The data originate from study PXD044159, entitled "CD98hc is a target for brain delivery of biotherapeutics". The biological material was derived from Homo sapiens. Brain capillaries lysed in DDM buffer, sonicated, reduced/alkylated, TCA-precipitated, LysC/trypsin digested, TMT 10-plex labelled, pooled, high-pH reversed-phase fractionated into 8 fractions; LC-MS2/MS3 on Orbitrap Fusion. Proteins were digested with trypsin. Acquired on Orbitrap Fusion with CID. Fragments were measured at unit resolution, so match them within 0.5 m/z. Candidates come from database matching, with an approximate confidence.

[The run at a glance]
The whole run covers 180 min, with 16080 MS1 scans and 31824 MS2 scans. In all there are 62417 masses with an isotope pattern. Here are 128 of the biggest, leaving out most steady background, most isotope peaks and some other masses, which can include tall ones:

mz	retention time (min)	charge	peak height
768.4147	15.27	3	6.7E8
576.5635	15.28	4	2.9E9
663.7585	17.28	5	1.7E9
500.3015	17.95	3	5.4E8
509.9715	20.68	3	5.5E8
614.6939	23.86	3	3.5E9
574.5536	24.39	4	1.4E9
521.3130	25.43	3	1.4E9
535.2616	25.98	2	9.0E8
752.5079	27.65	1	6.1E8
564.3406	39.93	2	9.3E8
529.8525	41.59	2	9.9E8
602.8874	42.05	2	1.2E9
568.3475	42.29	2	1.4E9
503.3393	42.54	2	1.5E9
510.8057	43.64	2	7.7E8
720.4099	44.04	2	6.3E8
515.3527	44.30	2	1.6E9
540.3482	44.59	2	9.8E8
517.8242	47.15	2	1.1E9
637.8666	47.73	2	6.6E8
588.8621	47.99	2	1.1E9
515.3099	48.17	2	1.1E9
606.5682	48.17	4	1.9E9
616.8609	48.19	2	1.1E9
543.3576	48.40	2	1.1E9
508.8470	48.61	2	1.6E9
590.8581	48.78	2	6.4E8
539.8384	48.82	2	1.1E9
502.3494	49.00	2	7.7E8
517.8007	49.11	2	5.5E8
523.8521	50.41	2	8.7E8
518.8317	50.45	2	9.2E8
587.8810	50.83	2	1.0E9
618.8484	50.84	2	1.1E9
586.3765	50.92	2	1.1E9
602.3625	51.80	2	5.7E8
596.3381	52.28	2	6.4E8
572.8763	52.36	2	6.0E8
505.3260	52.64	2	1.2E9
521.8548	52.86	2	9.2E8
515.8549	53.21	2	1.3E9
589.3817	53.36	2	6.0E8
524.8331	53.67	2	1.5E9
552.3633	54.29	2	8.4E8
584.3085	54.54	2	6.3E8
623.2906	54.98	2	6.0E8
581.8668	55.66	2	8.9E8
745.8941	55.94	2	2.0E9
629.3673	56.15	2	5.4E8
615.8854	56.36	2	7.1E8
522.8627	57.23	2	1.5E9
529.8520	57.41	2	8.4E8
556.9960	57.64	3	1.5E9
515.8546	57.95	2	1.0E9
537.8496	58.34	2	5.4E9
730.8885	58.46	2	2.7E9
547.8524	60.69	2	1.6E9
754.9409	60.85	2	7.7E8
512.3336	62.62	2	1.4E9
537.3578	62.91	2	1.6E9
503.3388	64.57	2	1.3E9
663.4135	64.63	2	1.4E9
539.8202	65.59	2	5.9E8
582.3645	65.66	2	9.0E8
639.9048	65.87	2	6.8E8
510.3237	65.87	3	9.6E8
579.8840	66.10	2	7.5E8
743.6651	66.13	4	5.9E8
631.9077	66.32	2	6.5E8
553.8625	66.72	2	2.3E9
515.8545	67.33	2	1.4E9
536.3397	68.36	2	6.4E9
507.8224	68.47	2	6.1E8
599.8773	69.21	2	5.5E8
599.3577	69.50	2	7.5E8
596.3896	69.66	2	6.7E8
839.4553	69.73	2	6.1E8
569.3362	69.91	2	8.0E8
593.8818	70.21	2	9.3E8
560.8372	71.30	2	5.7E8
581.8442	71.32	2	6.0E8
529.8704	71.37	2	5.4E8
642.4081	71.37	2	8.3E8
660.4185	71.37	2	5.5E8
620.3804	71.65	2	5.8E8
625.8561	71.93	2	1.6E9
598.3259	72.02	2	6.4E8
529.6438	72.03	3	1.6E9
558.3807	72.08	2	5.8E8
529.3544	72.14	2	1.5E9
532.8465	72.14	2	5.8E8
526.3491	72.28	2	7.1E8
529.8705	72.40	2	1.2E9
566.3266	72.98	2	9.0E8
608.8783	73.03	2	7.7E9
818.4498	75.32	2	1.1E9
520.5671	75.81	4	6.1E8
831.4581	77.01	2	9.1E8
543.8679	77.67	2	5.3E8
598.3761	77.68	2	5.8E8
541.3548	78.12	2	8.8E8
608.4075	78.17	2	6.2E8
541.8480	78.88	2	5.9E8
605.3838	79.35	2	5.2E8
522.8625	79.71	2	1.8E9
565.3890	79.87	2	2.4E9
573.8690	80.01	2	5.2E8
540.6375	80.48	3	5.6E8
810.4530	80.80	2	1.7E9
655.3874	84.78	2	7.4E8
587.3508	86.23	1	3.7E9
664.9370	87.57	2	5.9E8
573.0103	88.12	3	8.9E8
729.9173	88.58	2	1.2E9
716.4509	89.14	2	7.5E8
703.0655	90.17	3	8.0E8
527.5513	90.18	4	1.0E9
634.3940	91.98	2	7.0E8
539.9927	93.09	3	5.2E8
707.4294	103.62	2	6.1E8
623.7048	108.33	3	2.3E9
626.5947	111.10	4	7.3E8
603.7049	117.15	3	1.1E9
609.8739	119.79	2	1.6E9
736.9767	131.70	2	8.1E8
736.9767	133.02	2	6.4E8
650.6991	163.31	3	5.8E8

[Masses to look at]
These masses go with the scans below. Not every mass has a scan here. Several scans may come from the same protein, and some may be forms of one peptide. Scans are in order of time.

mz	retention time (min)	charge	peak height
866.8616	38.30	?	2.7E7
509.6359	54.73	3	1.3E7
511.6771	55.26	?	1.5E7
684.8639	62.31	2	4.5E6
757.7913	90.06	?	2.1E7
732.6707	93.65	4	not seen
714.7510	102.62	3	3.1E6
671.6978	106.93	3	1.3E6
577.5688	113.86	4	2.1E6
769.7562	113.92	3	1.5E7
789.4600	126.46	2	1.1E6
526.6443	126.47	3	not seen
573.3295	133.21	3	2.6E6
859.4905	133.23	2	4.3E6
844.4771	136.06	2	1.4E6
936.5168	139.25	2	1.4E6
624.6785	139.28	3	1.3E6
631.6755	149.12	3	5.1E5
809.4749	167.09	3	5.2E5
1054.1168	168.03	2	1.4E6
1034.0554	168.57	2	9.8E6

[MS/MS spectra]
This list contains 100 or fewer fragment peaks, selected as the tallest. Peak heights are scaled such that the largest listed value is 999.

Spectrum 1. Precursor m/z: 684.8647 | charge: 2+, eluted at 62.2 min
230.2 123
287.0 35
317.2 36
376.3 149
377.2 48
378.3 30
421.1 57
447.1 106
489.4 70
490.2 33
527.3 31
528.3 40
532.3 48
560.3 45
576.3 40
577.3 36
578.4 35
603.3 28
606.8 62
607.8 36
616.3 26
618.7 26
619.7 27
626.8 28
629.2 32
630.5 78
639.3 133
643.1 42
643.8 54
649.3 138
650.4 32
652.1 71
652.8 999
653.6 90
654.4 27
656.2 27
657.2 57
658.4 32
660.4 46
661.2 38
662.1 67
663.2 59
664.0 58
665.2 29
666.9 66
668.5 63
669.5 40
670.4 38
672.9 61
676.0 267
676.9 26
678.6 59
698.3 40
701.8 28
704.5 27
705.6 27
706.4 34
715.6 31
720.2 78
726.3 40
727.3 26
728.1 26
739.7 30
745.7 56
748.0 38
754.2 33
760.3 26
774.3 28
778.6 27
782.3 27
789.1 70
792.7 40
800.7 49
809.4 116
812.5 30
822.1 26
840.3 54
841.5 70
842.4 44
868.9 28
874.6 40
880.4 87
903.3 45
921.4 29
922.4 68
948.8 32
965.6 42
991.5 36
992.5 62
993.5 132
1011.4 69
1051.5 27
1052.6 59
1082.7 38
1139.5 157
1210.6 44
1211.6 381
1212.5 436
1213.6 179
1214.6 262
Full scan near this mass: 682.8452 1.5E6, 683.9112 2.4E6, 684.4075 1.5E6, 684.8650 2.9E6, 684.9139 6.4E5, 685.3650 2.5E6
Rank 1: [+229.1629]-GC[+57.0215]LC[+57.0215]C[+57.0215]LK[+229.1629] (very likely, 90%)
Annotated peaks: 287.0 (b_1); 376.3 (y_1); 377.2 (y_1 isotope); 447.1 (b_2); 489.4 (y_2); 532.3 (a_3); 560.3 (b_3); 649.3 (y_3); 650.4 (y_3 isotope); 676.0 (p-H2O++); 720.2 (b_4); 809.4 (y_4); 880.4 (b_5); 922.4 (y_5); 993.5 (b_6)

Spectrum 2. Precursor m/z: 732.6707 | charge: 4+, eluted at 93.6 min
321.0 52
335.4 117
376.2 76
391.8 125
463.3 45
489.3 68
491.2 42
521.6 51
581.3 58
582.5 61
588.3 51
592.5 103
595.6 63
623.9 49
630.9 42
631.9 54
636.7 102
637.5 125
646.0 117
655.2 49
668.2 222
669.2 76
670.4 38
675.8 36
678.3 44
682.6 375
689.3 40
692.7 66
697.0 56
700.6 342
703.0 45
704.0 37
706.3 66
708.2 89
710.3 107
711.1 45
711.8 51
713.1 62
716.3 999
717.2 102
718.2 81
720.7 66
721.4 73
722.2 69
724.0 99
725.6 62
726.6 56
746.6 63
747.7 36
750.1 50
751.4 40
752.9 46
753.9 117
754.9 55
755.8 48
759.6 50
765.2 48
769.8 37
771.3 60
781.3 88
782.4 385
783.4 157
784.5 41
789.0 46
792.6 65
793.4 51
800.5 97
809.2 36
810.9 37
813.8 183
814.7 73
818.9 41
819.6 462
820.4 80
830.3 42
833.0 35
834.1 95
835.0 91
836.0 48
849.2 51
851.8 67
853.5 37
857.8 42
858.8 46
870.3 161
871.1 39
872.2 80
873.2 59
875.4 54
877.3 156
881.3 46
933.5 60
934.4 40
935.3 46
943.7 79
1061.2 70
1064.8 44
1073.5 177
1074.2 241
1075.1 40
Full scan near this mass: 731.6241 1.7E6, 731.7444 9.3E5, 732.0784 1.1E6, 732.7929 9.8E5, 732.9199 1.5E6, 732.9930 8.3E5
Rank 1: [+229.1629]-SQSHLPYFTPK[+229.1629]PPQDSAVIK[+229.1629] (near certain, 99%)
Annotated peaks: 335.4 (b_4++); 376.2 (y_1); 391.8 (b_5++); 489.3 (y_2); 588.3 (y_3); 592.5 (y_9++); 646.0 (b_9++); 716.3 (y_15+++); 746.6 (y_5); 747.7 (y_5 isotope); 753.9 (y_16+++); 782.4 (b_5); 783.4 (b_5 isotope); 819.6 (y_11++); 870.3 (y_12++); 1073.5 (y_15++)

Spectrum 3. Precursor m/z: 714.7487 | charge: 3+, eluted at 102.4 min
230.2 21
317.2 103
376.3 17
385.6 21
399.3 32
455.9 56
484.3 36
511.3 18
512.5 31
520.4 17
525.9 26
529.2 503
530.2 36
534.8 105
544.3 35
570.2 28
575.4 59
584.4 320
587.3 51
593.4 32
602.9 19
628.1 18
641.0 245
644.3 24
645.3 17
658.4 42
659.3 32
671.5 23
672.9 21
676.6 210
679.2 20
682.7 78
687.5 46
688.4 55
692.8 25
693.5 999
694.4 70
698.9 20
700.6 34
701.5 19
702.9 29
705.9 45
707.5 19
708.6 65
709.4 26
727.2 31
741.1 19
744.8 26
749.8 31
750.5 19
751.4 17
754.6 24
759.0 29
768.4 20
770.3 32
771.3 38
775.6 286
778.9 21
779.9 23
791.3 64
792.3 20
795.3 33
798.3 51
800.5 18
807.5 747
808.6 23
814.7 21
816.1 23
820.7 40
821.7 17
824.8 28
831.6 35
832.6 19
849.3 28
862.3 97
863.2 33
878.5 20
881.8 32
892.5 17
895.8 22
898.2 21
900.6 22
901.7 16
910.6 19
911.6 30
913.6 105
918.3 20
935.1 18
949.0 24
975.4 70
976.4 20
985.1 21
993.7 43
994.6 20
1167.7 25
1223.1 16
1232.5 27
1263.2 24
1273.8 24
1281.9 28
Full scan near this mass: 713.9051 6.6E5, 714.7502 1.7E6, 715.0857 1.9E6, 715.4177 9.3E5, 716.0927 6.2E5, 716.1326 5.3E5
Rank 1: [+229.1629]-K[+229.1629]PLIGTVLAM[+15.9949]DPDAAR (near certain, 99%)
Annotated peaks: 317.2 (y_3); 529.2 (y_5); 530.2 (y_5 isotope); 534.8 (b_6++); 584.4 (b_7++); 587.3 (b_1); 641.0 (b_8++); 644.3 (y_6); 676.6 (b_9++); 791.3 (y_7); 792.3 (y_7 isotope); 807.5 (b_11++); 862.3 (y_8); 863.2 (y_8 isotope); 913.6 (b_13++); 949.0 (b_14++); 975.4 (y_9); 976.4 (y_9 isotope); 1167.7 (b_7); 1232.5 (y_12)

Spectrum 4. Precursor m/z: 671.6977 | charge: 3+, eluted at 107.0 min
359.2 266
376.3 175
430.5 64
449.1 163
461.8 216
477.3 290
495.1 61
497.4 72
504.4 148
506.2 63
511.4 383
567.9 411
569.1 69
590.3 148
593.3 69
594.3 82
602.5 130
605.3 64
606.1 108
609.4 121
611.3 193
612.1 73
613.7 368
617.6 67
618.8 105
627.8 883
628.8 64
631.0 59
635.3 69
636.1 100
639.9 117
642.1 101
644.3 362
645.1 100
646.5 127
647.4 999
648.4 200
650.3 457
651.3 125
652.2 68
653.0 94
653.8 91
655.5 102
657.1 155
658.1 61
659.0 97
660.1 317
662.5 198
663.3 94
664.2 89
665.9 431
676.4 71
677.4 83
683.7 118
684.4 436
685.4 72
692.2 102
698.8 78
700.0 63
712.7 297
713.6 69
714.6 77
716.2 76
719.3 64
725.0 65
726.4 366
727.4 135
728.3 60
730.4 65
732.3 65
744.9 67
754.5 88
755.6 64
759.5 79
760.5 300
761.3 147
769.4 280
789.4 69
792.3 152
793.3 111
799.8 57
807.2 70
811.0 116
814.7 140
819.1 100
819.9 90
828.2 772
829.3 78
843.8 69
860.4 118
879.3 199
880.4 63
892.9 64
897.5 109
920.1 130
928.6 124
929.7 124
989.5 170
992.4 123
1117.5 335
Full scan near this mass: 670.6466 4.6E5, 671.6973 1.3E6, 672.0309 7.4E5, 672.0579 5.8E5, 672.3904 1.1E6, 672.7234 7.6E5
Rank 1: [+229.1629]-VHFLPVVISDNGM[+15.9949]PSR (near certain, 99%)
Annotated peaks: 359.2 (y_3); 461.8 (b_6++); 506.2 (y_4); 511.4 (b_7++); 567.9 (b_8++); 611.3 (b_9++); 644.3 (y_12++); 665.9 (p-H2O+++); 677.4 (y_6); 726.4 (b_4); 727.4 (b_4 isotope); 754.5 (b_12++); 792.3 (y_7); 828.2 (b_13++); 879.3 (y_8); 880.4 (y_8 isotope); 920.1 (b_15++); 992.4 (y_9)

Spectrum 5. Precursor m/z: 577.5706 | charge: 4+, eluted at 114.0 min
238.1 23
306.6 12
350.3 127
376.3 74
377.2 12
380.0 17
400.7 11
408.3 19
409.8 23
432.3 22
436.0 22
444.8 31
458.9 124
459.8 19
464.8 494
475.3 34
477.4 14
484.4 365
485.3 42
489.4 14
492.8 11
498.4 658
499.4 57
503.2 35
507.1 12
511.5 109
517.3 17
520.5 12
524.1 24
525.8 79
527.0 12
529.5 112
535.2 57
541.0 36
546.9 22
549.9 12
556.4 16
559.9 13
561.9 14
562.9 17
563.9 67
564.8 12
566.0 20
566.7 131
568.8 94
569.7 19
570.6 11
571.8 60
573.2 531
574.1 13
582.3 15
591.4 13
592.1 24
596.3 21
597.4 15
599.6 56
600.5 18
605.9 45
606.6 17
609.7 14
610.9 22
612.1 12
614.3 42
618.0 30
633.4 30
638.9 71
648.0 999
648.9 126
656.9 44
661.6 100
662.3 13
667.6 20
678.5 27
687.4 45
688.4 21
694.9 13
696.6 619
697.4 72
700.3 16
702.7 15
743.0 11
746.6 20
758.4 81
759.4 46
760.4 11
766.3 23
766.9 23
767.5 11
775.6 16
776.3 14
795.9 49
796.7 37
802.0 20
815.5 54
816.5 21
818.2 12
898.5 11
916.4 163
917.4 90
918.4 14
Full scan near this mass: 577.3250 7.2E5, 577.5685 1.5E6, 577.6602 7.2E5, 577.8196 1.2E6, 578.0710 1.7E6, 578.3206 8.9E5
Rank 1: [+229.1629]-FFYAGTPPAGLAADSHVK[+229.1629] (near certain, 99%)
Annotated peaks: 350.3 (y_4++); 376.3 (y_1); 458.9 (b_6++ or y_12-H2O+++); 464.8 (y_12+++); 475.3 (y_2); 498.4 (y_13+++); 511.5 (y_14-H2O+++); 563.9 (y_9++); 573.2 (p-H2O++++); 648.0 (y_11++); 687.4 (b_3); 688.4 (b_3 isotope); 696.6 (y_12++); 758.4 (b_4); 759.4 (b_4 isotope); 815.5 (b_5); 816.5 (b_5 isotope); 916.4 (b_6); 917.4 (b_6 isotope)

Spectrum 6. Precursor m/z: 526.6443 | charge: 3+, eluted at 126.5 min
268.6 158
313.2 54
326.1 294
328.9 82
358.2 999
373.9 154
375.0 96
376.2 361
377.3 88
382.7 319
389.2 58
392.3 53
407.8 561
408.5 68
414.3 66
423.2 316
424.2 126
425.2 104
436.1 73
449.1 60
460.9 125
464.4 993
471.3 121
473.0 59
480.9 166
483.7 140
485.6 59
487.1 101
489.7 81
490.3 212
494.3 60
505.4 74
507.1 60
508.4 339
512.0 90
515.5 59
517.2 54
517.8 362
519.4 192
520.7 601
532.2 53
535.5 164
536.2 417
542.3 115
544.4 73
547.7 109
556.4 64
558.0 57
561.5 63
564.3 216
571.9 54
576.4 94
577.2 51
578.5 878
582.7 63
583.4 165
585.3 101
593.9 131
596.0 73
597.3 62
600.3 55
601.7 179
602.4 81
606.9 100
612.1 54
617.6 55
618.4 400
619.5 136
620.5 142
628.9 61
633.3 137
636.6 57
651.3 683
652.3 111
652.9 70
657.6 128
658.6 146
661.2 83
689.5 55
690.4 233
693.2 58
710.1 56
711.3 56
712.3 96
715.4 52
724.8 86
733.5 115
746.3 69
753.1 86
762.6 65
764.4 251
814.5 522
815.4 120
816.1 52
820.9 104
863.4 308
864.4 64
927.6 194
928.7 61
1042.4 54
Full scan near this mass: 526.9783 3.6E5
Rank 1: [+229.1629]-QIFPVLDC[+57.0215]K[+229.1629] (near certain, 99%)
Annotated peaks: 268.6 (y_2++); 326.1 (y_3++); 358.2 (b_1 or b_4++); 376.2 (y_1); 377.3 (y_1 isotope); 382.7 (y_4++); 407.8 (b_5++); 464.4 (b_6++); 471.3 (b_2); 480.9 (y_6++); 520.7 (p-H2O+++); 536.2 (y_2); 601.7 (b_8++ or y_8-H2O++); 618.4 (b_3); 619.5 (b_3 isotope); 633.3 (y_3-H2O); 651.3 (y_3); 652.3 (y_3 isotope); 715.4 (b_4); 746.3 (y_4-H2O); 764.4 (y_4); 814.5 (b_5); 815.4 (b_5 isotope); 863.4 (y_5); 864.4 (y_5 isotope); 927.6 (b_6); 928.7 (b_6 isotope)

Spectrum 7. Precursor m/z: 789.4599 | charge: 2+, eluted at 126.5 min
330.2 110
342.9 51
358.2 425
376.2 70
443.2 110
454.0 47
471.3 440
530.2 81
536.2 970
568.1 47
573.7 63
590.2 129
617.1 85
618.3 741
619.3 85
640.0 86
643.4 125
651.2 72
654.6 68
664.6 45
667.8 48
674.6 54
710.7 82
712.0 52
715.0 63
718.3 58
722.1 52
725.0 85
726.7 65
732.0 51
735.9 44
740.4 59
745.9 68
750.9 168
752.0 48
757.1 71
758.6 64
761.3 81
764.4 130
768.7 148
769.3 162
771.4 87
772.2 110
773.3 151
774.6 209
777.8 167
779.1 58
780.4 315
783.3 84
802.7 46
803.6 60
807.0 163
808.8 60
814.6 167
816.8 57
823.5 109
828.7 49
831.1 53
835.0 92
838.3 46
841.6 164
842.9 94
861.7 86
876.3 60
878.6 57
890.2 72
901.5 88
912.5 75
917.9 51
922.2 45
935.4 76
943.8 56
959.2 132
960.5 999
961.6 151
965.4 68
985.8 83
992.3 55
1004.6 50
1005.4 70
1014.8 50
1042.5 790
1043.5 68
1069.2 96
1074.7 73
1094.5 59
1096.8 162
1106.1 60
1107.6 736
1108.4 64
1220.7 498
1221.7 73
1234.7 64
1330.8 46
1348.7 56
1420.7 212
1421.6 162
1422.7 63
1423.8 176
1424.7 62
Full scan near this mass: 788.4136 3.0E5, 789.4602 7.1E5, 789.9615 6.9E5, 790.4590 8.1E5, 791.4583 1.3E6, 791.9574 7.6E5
Same neutral mass as scan 6, at another charge and at about the same time. Shared peaks include scan 6's b_2, b_3, b_5, y_1, y_2, y_3 and y_4.
Rank 1: [+229.1629]-QIFPVLDC[+57.0215]K[+229.1629] (near certain, 99%)
Annotated peaks: 330.2 (a_1); 358.2 (b_1); 376.2 (y_1); 443.2 (a_2); 471.3 (b_2); 536.2 (y_2); 590.2 (a_3); 618.3 (b_3); 619.3 (b_3 isotope); 651.2 (y_3); 764.4 (y_4); 780.4 (p-H2O++); 814.6 (b_5); 960.5 (y_6); 961.6 (y_6 isotope); 1042.5 (b_7); 1043.5 (b_7 isotope); 1107.6 (y_7); 1220.7 (y_8); 1221.7 (y_8 isotope)

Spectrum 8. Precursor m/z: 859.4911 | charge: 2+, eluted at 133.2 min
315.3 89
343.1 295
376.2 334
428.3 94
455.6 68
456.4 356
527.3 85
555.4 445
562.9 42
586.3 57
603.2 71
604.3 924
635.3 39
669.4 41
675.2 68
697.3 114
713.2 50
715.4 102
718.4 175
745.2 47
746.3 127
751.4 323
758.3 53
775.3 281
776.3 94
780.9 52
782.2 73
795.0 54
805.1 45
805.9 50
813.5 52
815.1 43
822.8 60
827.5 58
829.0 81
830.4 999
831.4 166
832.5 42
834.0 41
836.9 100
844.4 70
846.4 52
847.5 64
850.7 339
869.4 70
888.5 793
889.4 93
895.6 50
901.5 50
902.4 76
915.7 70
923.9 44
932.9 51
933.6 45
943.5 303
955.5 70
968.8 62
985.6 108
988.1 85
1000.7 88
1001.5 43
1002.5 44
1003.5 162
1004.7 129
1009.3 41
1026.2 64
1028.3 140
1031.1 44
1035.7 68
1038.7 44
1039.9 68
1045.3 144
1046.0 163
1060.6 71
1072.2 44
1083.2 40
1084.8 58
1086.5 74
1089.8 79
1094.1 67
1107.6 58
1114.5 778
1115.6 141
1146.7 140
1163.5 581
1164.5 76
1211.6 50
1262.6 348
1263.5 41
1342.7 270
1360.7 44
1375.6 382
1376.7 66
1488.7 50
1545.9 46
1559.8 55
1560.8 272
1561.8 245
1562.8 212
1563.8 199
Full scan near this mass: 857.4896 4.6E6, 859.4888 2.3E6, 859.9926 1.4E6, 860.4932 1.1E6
Rank 1: [+229.1629]-LLVC[+57.0215]DLGNPMK[+229.1629] (near certain, 99%)
Annotated peaks: 315.3 (a_1); 343.1 (b_1); 376.2 (y_1); 428.3 (a_2); 456.4 (b_2); 527.3 (a_3); 555.4 (b_3); 586.3 (y_3-H2O); 604.3 (y_3); 697.3 (b_4-H2O); 715.4 (b_4); 718.4 (y_4); 758.3 (y_5-NH3); 775.3 (y_5); 776.3 (y_5 isotope); 830.4 (b_5); 831.4 (b_5 isotope); 850.7 (p-H2O++); 888.5 (y_6); 889.4 (y_6 isotope); 943.5 (b_6); 1000.7 (b_7); 1001.5 (b_7 isotope); 1003.5 (y_7); 1086.5 (a_8); 1114.5 (b_8); 1115.6 (b_8 isotope); 1163.5 (y_8); 1164.5 (y_8 isotope); 1211.6 (b_9); 1262.6 (y_9); 1263.5 (y_9 isotope); 1342.7 (b_10); 1375.6 (y_10); 1376.7 (y_10 isotope)

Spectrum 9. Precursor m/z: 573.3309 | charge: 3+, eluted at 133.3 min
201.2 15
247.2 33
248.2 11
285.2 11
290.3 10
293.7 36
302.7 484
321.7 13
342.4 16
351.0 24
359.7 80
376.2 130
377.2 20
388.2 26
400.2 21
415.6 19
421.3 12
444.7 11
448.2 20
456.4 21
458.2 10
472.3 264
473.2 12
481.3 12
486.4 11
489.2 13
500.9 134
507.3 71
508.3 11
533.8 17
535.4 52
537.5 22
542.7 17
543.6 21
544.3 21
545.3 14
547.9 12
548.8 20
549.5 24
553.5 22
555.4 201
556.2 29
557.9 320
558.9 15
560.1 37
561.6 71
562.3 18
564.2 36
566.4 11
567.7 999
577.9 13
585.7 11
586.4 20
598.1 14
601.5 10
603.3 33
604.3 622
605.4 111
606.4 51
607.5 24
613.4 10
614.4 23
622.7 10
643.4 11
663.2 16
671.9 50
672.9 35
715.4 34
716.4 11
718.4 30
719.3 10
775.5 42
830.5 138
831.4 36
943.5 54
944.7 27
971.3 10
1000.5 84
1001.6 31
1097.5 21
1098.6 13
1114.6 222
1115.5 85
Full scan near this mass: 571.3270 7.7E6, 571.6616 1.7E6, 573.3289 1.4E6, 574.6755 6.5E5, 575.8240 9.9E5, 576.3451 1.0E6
The same neutral mass as scan 8, in a different charge state and at about the same time. The peaks in common include that scan's b_5, b_6, b_7, b_8, y_1, y_3, y_4 and y_5.
Rank 1: [+229.1629]-LLVC[+57.0215]DLGNPMK[+229.1629] (near certain, 99%)
Annotated peaks: 302.7 (y_3++); 359.7 (y_4++); 376.2 (y_1); 377.2 (y_1 isotope); 388.2 (y_5++); 456.4 (b_2); 472.3 (b_6++); 500.9 (b_7++); 507.3 (y_2); 508.3 (y_2 isotope); 537.5 (b_3-H2O); 548.8 (b_8-H2O++); 555.4 (b_3); 556.2 (b_3 isotope); 557.9 (b_8++); 567.7 (p-H2O+++); 586.4 (y_3-H2O); 604.3 (y_3); 605.4 (y_3 isotope); 671.9 (b_10++); 715.4 (b_4); 716.4 (b_4 isotope); 718.4 (y_4); 719.3 (y_4 isotope); 775.5 (y_5); 830.5 (b_5); 831.4 (b_5 isotope); 943.5 (b_6); 944.7 (b_6 isotope); 1000.5 (b_7); 1001.6 (b_7 isotope); 1114.6 (b_8); 1115.5 (b_8 isotope)

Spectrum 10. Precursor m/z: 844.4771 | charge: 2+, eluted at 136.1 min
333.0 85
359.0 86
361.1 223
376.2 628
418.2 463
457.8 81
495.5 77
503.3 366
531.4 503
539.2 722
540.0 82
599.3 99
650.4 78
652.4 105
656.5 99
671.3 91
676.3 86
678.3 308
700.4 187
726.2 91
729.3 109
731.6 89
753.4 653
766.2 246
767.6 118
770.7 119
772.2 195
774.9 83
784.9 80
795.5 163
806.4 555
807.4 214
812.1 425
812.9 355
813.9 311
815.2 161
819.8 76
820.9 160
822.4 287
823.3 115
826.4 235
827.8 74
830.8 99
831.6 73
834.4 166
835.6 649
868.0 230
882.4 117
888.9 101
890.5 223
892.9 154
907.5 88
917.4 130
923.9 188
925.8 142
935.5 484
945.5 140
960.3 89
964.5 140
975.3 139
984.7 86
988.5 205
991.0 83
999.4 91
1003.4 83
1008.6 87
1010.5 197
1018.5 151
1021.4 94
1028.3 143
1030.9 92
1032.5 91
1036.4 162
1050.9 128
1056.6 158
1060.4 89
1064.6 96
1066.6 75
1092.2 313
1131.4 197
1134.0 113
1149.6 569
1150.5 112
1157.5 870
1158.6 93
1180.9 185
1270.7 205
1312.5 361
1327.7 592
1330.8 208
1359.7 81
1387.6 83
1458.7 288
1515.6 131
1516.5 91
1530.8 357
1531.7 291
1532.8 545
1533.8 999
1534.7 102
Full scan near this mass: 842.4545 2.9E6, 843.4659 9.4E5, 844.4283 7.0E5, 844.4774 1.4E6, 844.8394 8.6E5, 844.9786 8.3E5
Rank 1: [+229.1629]-MGIFQETLYK[+229.1629] (near certain, 99%)
Annotated peaks: 361.1 (b_1); 376.2 (y_1); 418.2 (b_2); 503.3 (a_3); 531.4 (b_3); 539.2 (y_2); 540.0 (y_2 isotope); 650.4 (a_4); 652.4 (y_3); 678.3 (b_4); 753.4 (y_4); 806.4 (b_5); 807.4 (b_5 isotope); 835.6 (p-H2O++); 882.4 (y_5); 907.5 (a_6); 917.4 (b_6-H2O); 935.5 (b_6); 1010.5 (y_6); 1018.5 (b_7-H2O); 1036.4 (b_7); 1149.6 (b_8); 1150.5 (b_8 isotope); 1157.5 (y_7); 1158.6 (y_7 isotope); 1270.7 (y_8); 1312.5 (b_9); 1327.7 (y_9)

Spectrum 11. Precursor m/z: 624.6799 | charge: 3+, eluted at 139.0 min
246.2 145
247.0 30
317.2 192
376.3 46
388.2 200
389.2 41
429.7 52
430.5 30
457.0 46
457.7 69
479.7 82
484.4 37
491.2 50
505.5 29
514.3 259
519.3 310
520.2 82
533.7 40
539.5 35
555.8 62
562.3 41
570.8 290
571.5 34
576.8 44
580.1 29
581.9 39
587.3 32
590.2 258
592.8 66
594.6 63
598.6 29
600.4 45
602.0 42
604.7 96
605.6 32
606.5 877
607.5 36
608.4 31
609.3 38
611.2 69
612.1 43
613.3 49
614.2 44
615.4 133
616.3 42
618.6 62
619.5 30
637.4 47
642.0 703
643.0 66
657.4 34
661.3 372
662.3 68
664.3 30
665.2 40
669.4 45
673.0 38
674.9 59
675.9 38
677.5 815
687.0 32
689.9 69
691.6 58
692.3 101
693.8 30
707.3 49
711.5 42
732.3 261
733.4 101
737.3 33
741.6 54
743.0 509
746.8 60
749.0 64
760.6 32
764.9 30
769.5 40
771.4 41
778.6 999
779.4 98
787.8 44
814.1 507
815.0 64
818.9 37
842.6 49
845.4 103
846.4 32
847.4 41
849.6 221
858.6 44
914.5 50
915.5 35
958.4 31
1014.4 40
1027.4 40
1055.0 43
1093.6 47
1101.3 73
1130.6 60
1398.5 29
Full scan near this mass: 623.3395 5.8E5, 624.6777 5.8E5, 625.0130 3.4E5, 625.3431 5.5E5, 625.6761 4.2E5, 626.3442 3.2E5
Rank 1: [+229.1629]-TPTQEQLLAAAMAAAR (near certain, 99%)
Annotated peaks: 246.2 (y_2); 317.2 (y_3); 388.2 (y_4); 389.2 (y_4 isotope); 479.7 (y_10++); 514.3 (b_7++); 519.3 (y_5); 520.2 (y_5 isotope); 570.8 (b_8++); 590.2 (y_6); 606.5 (b_9++); 642.0 (b_10++); 657.4 (b_4); 661.3 (y_7); 662.3 (y_7 isotope); 677.5 (b_11++); 732.3 (y_8); 733.4 (y_8 isotope); 743.0 (b_12++); 771.4 (y_15++); 778.6 (b_13++); 814.1 (b_14++); 845.4 (y_9); 846.4 (y_9 isotope); 849.6 (b_15++); 914.5 (b_6); 915.5 (b_6 isotope)

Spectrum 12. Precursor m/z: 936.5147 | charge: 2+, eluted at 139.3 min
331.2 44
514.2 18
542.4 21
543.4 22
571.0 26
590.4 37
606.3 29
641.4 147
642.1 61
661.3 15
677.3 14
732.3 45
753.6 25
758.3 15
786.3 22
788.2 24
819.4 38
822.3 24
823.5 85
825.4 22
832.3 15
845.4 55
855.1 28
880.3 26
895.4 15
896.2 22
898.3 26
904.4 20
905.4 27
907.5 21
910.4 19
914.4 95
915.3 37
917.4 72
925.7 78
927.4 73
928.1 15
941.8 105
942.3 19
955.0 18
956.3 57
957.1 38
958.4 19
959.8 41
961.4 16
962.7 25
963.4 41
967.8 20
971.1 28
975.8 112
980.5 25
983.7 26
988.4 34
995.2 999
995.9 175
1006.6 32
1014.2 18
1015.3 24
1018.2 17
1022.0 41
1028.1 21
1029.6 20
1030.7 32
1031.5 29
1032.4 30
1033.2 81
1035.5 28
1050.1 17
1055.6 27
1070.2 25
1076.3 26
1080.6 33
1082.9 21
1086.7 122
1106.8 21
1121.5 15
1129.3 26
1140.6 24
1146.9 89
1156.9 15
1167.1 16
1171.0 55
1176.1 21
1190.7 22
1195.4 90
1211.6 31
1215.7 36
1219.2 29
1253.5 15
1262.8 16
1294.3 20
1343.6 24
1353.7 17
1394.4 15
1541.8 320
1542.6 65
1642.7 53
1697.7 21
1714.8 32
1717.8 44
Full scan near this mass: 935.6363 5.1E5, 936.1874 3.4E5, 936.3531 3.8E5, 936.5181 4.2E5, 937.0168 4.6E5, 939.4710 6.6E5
Same neutral mass as scan 11, at another charge and at about the same time. The peaks in common include that scan's b_6, y_6, y_7, y_8 and y_9.
Rank 1: [+229.1629]-TPTQEQLLAAAMAAAR (near certain, 99%)
Annotated peaks: 331.2 (b_1); 590.4 (y_6); 661.3 (y_7); 732.3 (y_8); 786.3 (b_5); 845.4 (y_9); 914.4 (b_6); 915.3 (b_6 isotope); 1086.7 (y_11); 1140.6 (b_8); 1211.6 (b_9); 1215.7 (y_12); 1343.6 (y_13); 1541.8 (y_15); 1542.6 (y_15 isotope)

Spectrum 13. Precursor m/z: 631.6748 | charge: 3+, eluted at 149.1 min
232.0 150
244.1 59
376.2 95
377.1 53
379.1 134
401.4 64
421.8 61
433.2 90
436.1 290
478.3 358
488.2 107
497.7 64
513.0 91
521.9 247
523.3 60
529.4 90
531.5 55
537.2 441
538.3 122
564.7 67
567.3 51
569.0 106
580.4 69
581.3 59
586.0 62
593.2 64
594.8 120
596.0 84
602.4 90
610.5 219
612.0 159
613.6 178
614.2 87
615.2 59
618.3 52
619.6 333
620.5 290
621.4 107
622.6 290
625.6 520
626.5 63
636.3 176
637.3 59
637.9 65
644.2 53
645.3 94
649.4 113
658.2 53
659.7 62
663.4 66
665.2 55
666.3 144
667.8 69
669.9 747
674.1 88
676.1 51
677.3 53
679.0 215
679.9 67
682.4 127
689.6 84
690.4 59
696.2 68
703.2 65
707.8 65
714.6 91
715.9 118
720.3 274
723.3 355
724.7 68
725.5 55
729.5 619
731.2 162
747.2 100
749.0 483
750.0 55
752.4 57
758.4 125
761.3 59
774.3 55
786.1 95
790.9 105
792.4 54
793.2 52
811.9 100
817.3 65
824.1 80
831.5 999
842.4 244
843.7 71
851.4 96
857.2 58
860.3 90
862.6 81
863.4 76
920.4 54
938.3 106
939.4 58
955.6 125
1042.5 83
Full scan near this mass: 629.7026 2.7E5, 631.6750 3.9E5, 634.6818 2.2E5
Rank 1: [+229.1629]-LPC[+57.0215]LEISQSVTGFGR (near certain, 99%)
Annotated peaks: 232.0 (y_2); 379.1 (y_3); 436.1 (y_4); 478.3 (b_6++); 521.9 (b_7++); 537.2 (y_5); 538.3 (y_5 isotope); 618.3 (y_6-H2O); 625.6 (p-H2O+++); 636.3 (y_6); 637.3 (y_6 isotope); 669.9 (b_10-H2O++); 679.0 (b_10++); 720.3 (b_11-H2O++); 723.3 (y_7); 729.5 (b_11++); 749.0 (b_12-H2O++); 758.4 (b_12++); 831.5 (b_13++); 842.4 (b_5); 851.4 (y_8); 920.4 (y_9-H2O); 938.3 (y_9); 939.4 (y_9 isotope); 1042.5 (b_7)

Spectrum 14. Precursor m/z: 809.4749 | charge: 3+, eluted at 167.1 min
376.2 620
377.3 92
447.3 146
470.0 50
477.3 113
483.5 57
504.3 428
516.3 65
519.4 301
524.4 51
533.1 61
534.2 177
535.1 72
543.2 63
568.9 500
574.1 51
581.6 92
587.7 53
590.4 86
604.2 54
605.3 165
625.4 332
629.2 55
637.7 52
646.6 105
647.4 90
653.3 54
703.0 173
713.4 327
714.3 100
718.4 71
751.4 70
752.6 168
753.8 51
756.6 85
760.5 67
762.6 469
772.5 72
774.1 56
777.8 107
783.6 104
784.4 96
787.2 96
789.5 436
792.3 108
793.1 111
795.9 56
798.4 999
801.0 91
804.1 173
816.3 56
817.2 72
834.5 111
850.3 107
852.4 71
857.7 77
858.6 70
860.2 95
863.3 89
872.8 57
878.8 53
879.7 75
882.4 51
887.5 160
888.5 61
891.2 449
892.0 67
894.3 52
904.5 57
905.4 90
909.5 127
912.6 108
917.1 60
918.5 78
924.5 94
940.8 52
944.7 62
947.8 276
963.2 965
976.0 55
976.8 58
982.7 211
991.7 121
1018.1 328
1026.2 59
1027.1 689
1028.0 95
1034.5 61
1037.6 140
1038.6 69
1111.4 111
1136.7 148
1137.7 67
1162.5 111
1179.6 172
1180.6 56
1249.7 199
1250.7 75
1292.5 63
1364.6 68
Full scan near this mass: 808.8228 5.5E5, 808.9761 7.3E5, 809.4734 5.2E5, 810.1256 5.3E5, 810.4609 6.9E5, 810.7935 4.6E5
Rank 1: none found

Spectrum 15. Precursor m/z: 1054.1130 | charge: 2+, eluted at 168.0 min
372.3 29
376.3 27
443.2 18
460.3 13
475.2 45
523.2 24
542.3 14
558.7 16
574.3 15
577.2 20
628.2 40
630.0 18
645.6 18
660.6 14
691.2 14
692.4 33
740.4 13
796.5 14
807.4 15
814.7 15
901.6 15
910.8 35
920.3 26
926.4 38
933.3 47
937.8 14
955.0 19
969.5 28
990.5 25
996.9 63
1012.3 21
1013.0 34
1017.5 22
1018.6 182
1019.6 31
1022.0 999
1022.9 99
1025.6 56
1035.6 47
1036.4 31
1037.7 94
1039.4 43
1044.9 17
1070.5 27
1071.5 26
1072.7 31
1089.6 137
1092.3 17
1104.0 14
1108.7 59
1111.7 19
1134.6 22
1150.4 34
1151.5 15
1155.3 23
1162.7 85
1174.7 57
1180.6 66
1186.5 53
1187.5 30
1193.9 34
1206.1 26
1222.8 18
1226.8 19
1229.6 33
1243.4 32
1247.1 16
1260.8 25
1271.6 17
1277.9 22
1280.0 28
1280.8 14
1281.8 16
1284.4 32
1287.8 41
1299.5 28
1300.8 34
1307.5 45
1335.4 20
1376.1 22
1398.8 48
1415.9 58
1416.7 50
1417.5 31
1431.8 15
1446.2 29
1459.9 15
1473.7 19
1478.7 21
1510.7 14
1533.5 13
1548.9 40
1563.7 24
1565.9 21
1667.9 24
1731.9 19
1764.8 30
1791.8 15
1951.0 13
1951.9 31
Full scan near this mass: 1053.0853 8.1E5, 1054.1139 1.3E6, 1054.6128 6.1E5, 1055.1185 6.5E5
Rank 1: [+229.1629]-SM[+15.9949]LDQLGVPLYAVVK[+229.1629] (near certain, 99%)
Annotated peaks: 376.3 (y_1); 475.2 (y_2); 577.2 (b_3); 692.4 (b_4); 933.3 (b_6); 990.5 (b_7); 1018.6 (y_7); 1019.6 (y_7 isotope); 1089.6 (b_8); 1174.7 (y_9); 1186.5 (b_9); 1187.5 (b_9 isotope); 1287.8 (y_10); 1299.5 (b_10); 1398.8 (y_11-NH3); 1415.9 (y_11); 1416.7 (y_11 isotope); 1731.9 (b_14)

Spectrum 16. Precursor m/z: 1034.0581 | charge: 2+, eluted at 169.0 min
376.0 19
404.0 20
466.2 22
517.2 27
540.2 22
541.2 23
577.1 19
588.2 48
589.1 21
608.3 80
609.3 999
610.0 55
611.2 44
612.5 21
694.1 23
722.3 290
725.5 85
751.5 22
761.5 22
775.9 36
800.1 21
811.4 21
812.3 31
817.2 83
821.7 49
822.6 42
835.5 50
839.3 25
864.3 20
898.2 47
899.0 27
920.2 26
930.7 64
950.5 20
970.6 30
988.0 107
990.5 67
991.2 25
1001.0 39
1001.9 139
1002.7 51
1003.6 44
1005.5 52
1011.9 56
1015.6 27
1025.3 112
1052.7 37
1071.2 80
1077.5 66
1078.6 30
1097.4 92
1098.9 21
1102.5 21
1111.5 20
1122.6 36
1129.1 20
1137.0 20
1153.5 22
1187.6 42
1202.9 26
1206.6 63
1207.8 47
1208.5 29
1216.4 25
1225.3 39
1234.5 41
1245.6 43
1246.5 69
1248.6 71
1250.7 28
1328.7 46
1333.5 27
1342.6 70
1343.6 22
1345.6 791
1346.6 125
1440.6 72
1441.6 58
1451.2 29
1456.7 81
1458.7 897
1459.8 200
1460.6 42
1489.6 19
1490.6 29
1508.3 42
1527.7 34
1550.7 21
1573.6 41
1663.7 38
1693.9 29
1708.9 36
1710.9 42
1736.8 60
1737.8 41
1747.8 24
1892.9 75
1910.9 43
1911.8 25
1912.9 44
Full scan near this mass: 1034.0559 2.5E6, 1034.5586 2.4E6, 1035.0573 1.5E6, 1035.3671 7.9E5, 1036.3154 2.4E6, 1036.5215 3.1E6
Rank 1: [+229.1629]-TYDLPGNFLTQALTQR (near certain, 99%)
Annotated peaks: 466.2 (a_2); 517.2 (y_4); 588.2 (y_5); 589.1 (y_5 isotope); 609.3 (b_3); 722.3 (b_4); 817.2 (y_7); 990.5 (b_7); 1025.3 (p-H2O++); 1077.5 (y_9); 1078.6 (y_9 isotope); 1248.6 (y_11); 1250.7 (b_9); 1333.5 (b_10-H2O); 1345.6 (y_12); 1346.6 (y_12 isotope); 1458.7 (y_13); 1459.8 (y_13 isotope); 1550.7 (b_12); 1663.7 (b_13); 1736.8 (y_15); 1737.8 (y_15 isotope); 1747.8 (b_14-NH3); 1892.9 (b_15)

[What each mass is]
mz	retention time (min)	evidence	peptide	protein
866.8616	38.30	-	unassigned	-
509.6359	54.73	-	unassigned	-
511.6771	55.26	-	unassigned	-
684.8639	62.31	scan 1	[+229.1629]-GC[+57.0215]LC[+57.0215]C[+57.0215]LK[+229.1629]	TSPAN9
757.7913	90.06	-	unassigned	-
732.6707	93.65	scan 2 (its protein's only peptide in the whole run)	[+229.1629]-SQSHLPYFTPK[+229.1629]PPQDSAVIK[+229.1629]	PLEKHA1 (rests on one peptide)
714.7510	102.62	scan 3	[+229.1629]-K[+229.1629]PLIGTVLAM[+15.9949]DPDAAR	CDH5
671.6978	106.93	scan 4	[+229.1629]-VHFLPVVISDNGM[+15.9949]PSR	CDH5
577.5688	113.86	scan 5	[+229.1629]-FFYAGTPPAGLAADSHVK[+229.1629]	ENDOD1
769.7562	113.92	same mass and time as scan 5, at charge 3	[+229.1629]-FFYAGTPPAGLAADSHVK[+229.1629]	ENDOD1
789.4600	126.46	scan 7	[+229.1629]-QIFPVLDC[+57.0215]K[+229.1629]	SUPV3L1
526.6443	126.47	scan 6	[+229.1629]-QIFPVLDC[+57.0215]K[+229.1629]	SUPV3L1
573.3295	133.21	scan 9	[+229.1629]-LLVC[+57.0215]DLGNPMK[+229.1629]	ITGA5
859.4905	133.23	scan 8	[+229.1629]-LLVC[+57.0215]DLGNPMK[+229.1629]	ITGA5
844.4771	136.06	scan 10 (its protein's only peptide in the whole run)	[+229.1629]-MGIFQETLYK[+229.1629]	SLC35B4 (rests on one peptide)
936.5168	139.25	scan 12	[+229.1629]-TPTQEQLLAAAMAAAR	AEBP1
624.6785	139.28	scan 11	[+229.1629]-TPTQEQLLAAAMAAAR	AEBP1
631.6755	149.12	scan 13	[+229.1629]-LPC[+57.0215]LEISQSVTGFGR	POLD1
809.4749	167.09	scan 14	unassigned	-
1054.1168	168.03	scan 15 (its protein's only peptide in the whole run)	[+229.1629]-SM[+15.9949]LDQLGVPLYAVVK[+229.1629]	PRXL2A (rests on one peptide)
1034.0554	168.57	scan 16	[+229.1629]-TYDLPGNFLTQALTQR	UFL1

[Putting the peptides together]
- Scans 3 and 4: 2 peptides of Cadherin-5 (CDH5, P33151). These scans cover residues 387-402 and 550-565 of its 784 residues.